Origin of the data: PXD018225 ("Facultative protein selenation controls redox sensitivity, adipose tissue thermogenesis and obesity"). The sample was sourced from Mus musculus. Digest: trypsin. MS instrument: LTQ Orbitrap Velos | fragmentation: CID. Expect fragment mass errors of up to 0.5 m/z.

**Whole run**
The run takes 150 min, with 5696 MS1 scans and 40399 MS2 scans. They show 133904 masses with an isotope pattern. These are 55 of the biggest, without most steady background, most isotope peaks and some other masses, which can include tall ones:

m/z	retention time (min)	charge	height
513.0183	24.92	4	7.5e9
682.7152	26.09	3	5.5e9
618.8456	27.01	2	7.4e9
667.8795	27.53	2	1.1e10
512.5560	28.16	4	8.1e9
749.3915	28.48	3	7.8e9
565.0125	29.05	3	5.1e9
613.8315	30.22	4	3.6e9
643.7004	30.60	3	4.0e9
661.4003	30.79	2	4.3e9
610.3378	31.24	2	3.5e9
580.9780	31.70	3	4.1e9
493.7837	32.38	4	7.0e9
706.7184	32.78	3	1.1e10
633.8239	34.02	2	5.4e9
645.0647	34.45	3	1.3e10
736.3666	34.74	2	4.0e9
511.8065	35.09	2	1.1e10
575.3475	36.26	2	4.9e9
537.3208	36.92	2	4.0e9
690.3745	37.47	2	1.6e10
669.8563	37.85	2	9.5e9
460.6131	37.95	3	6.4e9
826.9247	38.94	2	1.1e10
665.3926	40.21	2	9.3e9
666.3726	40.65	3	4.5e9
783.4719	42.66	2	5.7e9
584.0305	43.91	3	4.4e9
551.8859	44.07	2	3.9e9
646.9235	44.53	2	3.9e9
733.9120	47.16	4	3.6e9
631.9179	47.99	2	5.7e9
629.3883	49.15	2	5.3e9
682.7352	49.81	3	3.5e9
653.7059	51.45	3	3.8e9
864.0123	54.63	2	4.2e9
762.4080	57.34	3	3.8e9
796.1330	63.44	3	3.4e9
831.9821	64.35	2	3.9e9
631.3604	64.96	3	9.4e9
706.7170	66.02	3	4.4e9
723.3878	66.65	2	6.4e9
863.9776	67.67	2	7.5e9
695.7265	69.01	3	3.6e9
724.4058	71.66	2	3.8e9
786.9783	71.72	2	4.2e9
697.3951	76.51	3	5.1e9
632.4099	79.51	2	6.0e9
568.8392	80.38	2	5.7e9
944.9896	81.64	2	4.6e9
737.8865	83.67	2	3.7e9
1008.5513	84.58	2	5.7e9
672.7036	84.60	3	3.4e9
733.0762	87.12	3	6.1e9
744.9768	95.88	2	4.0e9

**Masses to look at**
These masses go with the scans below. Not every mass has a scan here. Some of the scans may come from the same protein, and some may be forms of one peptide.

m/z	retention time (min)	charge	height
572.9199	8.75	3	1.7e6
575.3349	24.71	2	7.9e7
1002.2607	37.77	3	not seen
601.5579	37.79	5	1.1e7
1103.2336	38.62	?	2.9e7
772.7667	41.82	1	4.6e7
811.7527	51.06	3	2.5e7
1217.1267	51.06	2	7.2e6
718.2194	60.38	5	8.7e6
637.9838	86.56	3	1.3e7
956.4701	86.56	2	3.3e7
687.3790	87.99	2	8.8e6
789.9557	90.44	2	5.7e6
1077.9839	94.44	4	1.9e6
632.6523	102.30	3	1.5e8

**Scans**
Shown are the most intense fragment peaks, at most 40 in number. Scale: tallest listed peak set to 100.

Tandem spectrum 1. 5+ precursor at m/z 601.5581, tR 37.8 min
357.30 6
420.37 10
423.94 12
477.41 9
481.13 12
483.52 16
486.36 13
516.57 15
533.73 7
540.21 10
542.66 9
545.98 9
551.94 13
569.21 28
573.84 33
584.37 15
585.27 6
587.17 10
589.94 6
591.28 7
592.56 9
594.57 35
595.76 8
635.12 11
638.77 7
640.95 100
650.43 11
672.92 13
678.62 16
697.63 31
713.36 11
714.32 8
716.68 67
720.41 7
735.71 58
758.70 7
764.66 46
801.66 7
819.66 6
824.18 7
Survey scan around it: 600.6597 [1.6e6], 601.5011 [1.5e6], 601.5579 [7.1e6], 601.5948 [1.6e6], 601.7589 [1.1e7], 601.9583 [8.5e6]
Explained peaks:
ion	m/z
y3 2+	423.94
y5 2+	545.98
y11 3+	640.95
y12 3+	678.62
y13 3+	697.63
y14 3+	716.68
y15 3+	735.71
y16 3+	764.66
b4	584.37
b5	713.36
b10 2+	542.66
b12 2+	650.43
b14-H2O 2+	720.41
b4 iso1	585.27
Potential peptides:
#1 [+229.1629]-VPSAESGGGLQSSAVK[+229.1629]EDLK[+229.1629]K[+229.1629], confident, 99%
Source protein: MICOS complex subunit Mic25 (Chchd6, Q91VN4)

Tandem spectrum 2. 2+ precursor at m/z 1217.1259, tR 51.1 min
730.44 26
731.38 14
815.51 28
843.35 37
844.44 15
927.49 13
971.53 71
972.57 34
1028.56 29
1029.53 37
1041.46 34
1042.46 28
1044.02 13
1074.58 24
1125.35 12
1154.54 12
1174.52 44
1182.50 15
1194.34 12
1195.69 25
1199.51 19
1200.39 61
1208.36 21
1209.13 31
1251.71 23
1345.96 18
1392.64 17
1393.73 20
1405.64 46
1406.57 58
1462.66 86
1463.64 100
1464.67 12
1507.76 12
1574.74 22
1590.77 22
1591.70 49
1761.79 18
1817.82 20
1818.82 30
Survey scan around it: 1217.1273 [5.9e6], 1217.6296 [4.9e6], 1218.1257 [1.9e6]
Explained peaks:
ion	m/z
y10	927.49
y11	1041.46
y12	1154.54
y13	1251.71
y15	1405.64
y16	1462.66
y17	1590.77
y20	1817.82
b6	730.44
b7	843.35
b8	971.53
b9	1028.56
b11	1182.50
b13	1392.64
a7	815.51
parent-H2O 2+	1208.36
b6 iso1	731.38
b7 iso1	844.44
b8 iso1	972.57
y11 iso1	1042.46
Potential peptides:
#1 [+229.1629]-GPMTGGIQGPGPINMGAGGPQGPR, probable, 90%
Source protein: Cleavage stimulation factor subunit 2 tau variant (Cstf2t, Q8C7E9)

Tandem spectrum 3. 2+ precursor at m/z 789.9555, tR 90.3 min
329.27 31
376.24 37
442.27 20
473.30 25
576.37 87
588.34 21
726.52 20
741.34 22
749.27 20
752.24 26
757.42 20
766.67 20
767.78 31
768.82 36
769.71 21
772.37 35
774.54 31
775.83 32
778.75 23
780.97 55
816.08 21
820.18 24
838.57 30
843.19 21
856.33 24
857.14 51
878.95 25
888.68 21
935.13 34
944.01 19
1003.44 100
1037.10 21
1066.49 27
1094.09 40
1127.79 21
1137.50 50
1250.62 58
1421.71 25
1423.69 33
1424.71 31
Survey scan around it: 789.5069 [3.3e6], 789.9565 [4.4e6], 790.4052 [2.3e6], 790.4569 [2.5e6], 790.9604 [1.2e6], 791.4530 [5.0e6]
Explained peaks:
ion	m/z
y1	376.24
y3	576.37
y5	838.57
y6	1066.49
y7	1137.50
y8	1250.62
b1	329.27
b2	442.27
b4	741.34
b6	1003.44
parent-H2O 2+	780.97
Potential peptides:
#1 [+229.1629]-VIAC[+125.0477]FDSLK[+229.1629], confident, 99%
Source protein: Muscleblind-like protein 1 (Mbnl1, Q9JKP5) (or a close relative)

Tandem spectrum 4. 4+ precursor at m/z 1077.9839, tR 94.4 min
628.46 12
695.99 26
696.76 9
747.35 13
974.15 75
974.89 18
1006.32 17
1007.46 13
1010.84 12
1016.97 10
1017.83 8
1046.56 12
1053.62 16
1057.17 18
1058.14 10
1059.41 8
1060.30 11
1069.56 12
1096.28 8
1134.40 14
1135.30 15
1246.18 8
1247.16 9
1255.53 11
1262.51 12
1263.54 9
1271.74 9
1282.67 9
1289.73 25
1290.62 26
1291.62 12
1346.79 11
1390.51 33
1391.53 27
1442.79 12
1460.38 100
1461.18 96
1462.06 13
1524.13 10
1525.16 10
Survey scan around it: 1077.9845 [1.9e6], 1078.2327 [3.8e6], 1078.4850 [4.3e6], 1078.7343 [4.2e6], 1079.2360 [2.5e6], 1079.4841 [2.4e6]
Explained peaks:
ion	m/z
y10	1255.53
y10 2+	628.46
y21 2+	1246.18
y22 2+	1289.73
y25 2+	1460.38
y25 3+	974.15
y26 2+	1524.13
b4	747.35
b6	1006.32
b7	1134.40
b8	1262.51
b9	1390.51
b6 iso1	1007.46
b8 iso1	1263.54
b9 iso1	1391.53
Potential peptides:
#1 [+229.1629]-GTMC[+125.0477]MQQQQPMLSTQDFNMAAEIDPMNSDVYHHR, possible, 60%
Source protein: Mitochondrial import receptor subunit TOM70 (Tomm70, Q9CZW5), if the peptide is right

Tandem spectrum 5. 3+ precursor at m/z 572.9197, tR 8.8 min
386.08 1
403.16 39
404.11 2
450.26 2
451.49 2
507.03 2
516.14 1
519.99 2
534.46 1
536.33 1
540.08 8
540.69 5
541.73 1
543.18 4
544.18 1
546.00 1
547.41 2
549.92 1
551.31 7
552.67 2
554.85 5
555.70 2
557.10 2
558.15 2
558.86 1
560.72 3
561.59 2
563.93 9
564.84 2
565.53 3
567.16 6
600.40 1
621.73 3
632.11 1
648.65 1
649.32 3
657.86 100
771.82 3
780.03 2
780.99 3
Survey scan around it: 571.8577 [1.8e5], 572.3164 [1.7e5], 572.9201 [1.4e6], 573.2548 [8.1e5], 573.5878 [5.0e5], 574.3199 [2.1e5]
Explained peaks:
ion	m/z
y2	403.16
b9 2+	657.86
b10 2+	771.82
y2 iso1	404.11
Potential peptides:
#1 [+229.1629]-GNC[+125.0477]NRGENDC[+125.0477]R, probable, 95%
Source protein: Muscleblind-like protein 1 (Mbnl1, Q9JKP5)

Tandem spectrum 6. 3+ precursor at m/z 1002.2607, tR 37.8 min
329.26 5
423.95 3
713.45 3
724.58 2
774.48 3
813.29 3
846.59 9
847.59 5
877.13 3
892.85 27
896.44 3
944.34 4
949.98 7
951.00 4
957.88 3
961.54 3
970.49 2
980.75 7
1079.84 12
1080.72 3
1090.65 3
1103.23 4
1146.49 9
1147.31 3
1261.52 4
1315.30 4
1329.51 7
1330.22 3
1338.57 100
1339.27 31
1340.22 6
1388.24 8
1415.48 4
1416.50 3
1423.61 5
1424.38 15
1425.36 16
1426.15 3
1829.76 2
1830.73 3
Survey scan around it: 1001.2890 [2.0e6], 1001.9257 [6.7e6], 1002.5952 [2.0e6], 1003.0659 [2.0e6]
Explained peaks:
ion	m/z
y3	846.59
y3 2+	423.95
y4	961.54
y5	1090.65
y6 2+	724.58
y16 2+	1146.49
y20 2+	1338.57
y20 3+	892.85
b1	329.26
b5	713.45
b16 2+	957.88
b18 2+	1079.84
y3 iso1	847.59
Potential peptides:
#1 [+229.1629]-VPSAESGGGLQSSAVK[+229.1629]EDLK[+229.1629]K[+229.1629] as its M+1 isotope, probable, 85%
Source protein: MICOS complex subunit Mic25 (Chchd6, Q91VN4)

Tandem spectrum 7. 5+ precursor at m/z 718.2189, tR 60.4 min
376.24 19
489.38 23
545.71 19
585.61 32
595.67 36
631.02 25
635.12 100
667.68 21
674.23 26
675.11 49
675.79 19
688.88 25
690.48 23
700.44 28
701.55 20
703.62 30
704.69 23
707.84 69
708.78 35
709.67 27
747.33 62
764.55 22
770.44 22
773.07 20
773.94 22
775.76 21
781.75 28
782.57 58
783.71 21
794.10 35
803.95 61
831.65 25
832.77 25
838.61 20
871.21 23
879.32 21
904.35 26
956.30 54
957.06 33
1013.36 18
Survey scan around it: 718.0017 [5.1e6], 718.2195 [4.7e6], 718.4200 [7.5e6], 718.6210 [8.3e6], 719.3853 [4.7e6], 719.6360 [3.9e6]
Explained peaks:
ion	m/z
y1	376.24
y2	489.38
y6 2+	595.67
y7 2+	631.02
y11 2+	838.61
b7 2+	585.61
b8 2+	635.12
b16 2+	956.30
Potential peptides:
#1 [+229.1629]-GPLTDVK[+229.1629]VPSAESGGGLQSSAVK[+229.1629]EDLK[+229.1629] as its M+1 isotope, probable, 90%
Source protein: MICOS complex subunit Mic25 (Chchd6, Q91VN4)

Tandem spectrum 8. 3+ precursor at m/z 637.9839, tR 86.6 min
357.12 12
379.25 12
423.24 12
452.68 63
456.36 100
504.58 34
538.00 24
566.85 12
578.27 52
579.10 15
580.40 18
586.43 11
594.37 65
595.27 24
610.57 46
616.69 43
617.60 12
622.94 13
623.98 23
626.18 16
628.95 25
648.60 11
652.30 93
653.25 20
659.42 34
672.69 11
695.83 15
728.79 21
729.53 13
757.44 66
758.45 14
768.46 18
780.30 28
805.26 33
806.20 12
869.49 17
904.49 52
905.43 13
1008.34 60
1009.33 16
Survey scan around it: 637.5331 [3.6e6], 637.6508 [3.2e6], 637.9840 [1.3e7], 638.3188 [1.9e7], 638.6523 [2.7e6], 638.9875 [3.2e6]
Explained peaks:
ion	m/z
y3	423.24
y5	595.27
y6	652.30
y7	780.30
y8	1008.34
y8 2+	504.58
y9 2+	578.27
y12 2+	728.79
b2	456.36
b5	757.44
b6	904.49
b7 2+	566.85
b9 2+	659.42
b13 2+	869.49
y6 iso1	653.25
b5 iso1	758.45
b6 iso1	905.43
y8 iso1	1009.33
Potential peptides:
#1 [+229.1629]-IIPGFM[+15.9949]C[+125.0477]QGGDFTR, confident, 99%
Source protein: Peptidyl-prolyl cis-trans isomerase A (Ppia, P17742)

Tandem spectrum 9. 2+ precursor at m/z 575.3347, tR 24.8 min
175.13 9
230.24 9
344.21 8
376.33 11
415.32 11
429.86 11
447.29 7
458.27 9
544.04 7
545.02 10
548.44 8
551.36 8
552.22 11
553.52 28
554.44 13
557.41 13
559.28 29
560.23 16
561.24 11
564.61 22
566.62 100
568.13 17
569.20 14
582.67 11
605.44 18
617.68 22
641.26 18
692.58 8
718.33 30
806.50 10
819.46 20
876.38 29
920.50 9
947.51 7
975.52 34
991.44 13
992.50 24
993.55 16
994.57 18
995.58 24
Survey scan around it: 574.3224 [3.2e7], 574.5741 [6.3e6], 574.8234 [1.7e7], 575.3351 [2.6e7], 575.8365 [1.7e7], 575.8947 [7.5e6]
Explained peaks:
ion	m/z
y1	175.13
y6	692.58
y7	806.50
b1	344.21
b2	458.27
b3	605.44
b4	718.33
b5	819.46
b6	876.38
b7	975.52
a7	947.51
parent-H2O 2+	566.62
Potential peptides:
#1 [+229.1629]-NNFITGVR, confident, 99%
Source protein: Proton-coupled zinc antiporter SLC30A9, mitochondrial (Slc30a9, Q5IRJ6)

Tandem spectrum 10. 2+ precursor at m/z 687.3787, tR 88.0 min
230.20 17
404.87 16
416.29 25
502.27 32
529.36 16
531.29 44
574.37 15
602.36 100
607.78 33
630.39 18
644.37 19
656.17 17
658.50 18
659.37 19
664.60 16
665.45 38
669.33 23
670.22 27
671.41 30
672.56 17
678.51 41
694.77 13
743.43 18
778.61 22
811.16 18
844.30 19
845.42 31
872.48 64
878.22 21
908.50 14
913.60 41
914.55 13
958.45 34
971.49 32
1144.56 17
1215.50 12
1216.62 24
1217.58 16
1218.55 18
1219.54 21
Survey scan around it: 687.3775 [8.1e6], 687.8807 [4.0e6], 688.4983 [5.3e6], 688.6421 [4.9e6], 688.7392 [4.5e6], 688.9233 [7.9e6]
Explained peaks:
ion	m/z
y3	502.27
y6	845.42
y7	958.45
b1	416.29
b2	529.36
b3	630.39
b4	743.43
b5	872.48
b6	971.49
a3	602.36
parent-H2O 2+	678.51
Potential peptides:
#1 [+229.1629]-WLTLEVC[+125.0477]R, confident, 99%
Source protein: Muscleblind-like protein 1 (Mbnl1, Q9JKP5) (or a close relative)

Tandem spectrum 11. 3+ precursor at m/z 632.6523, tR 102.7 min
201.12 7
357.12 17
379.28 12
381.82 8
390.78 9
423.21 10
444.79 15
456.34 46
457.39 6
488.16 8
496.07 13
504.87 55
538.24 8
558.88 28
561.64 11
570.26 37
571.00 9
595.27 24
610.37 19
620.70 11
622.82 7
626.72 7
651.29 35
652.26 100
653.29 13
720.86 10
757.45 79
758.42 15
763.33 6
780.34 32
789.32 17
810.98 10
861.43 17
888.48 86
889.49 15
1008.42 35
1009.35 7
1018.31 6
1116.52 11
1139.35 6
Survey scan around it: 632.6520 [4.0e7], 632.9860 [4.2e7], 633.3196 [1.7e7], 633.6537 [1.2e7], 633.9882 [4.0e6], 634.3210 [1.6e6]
Against scan 8, this peptide measures about 15.99 Da lighter. The peaks in common include that scan's b2, b5, y3, y5, y6, y7, y8 and y8 2+. Shifted by that mass, divided by the ion's charge: scan 8's b6 to 888.48, b7 2+ to 558.88, b9 2+ to 651.29, b13 2+ to 861.43, y9 2+ to 570.26.
Explained peaks:
ion	m/z
y3	423.21
y4	538.24
y5	595.27
y6	652.26
y7	780.34
y7 2+	390.78
y8	1008.42
y8 2+	504.87
y9	1139.35
y9 2+	570.26
y12 2+	720.86
b2	456.34
b4	610.37
b5	757.45
b5 2+	379.28
b6	888.48
b6 2+	444.79
b7	1116.52
b7 2+	558.88
b8 2+	622.82
b9 2+	651.29
b12 2+	810.98
b13 2+	861.43
y7-NH3	763.33
y7-H2O 2+	381.82
parent-H2O 3+	626.72
b2 iso1	457.39
y6 iso1	653.29
b5 iso1	758.42
b6 iso1	889.49
y8 iso1	1009.35
Potential peptides:
#1 [+229.1629]-IIPGFMC[+125.0477]QGGDFTR, confident, 99%
Source protein: Peptidyl-prolyl cis-trans isomerase A (Ppia, P17742)

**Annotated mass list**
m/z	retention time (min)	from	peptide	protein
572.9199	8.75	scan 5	[+229.1629]-GNC[+125.0477]NRGENDC[+125.0477]R	Mbnl1
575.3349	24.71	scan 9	[+229.1629]-NNFITGVR	Slc30a9
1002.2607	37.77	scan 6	[+229.1629]-VPSAESGGGLQSSAVK[+229.1629]EDLK[+229.1629]K[+229.1629] as its M+1 isotope	Chchd6
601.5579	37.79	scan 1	[+229.1629]-VPSAESGGGLQSSAVK[+229.1629]EDLK[+229.1629]K[+229.1629]	Chchd6
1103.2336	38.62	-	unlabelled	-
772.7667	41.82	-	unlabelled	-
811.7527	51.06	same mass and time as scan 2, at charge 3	[+229.1629]-GPMTGGIQGPGPINMGAGGPQGPR	Cstf2t
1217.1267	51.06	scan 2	[+229.1629]-GPMTGGIQGPGPINMGAGGPQGPR	Cstf2t
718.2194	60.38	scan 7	[+229.1629]-GPLTDVK[+229.1629]VPSAESGGGLQSSAVK[+229.1629]EDLK[+229.1629] as its M+1 isotope	Chchd6
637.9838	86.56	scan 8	[+229.1629]-IIPGFM[+15.9949]C[+125.0477]QGGDFTR	Ppia
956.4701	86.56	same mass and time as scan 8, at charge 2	[+229.1629]-IIPGFM[+15.9949]C[+125.0477]QGGDFTR	Ppia
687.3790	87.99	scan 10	[+229.1629]-WLTLEVC[+125.0477]R	Mbnl1 (or a close relative)
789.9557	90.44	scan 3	[+229.1629]-VIAC[+125.0477]FDSLK[+229.1629]	Mbnl1 (or a close relative)
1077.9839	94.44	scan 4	[+229.1629]-GTMC[+125.0477]MQQQQPMLSTQDFNMAAEIDPMNSDVYHHR (uncertain)	Tomm70, if the peptide is right
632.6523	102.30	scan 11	[+229.1629]-IIPGFMC[+125.0477]QGGDFTR	Ppia

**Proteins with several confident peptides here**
- Scans 1, 6 and 7: 2 peptides of MICOS complex subunit Mic25 (Chchd6, Q91VN4). These scans cover residues 100-127 of its 273 residues.
- Scans 3, 5 and 10: 3 peptides of Muscleblind-like protein 1 (Mbnl1, Q9JKP5). These scans cover residues 13-20, 50-58 and 190-200 of its 341 residues. 2 of the peptides could also come from a close relative.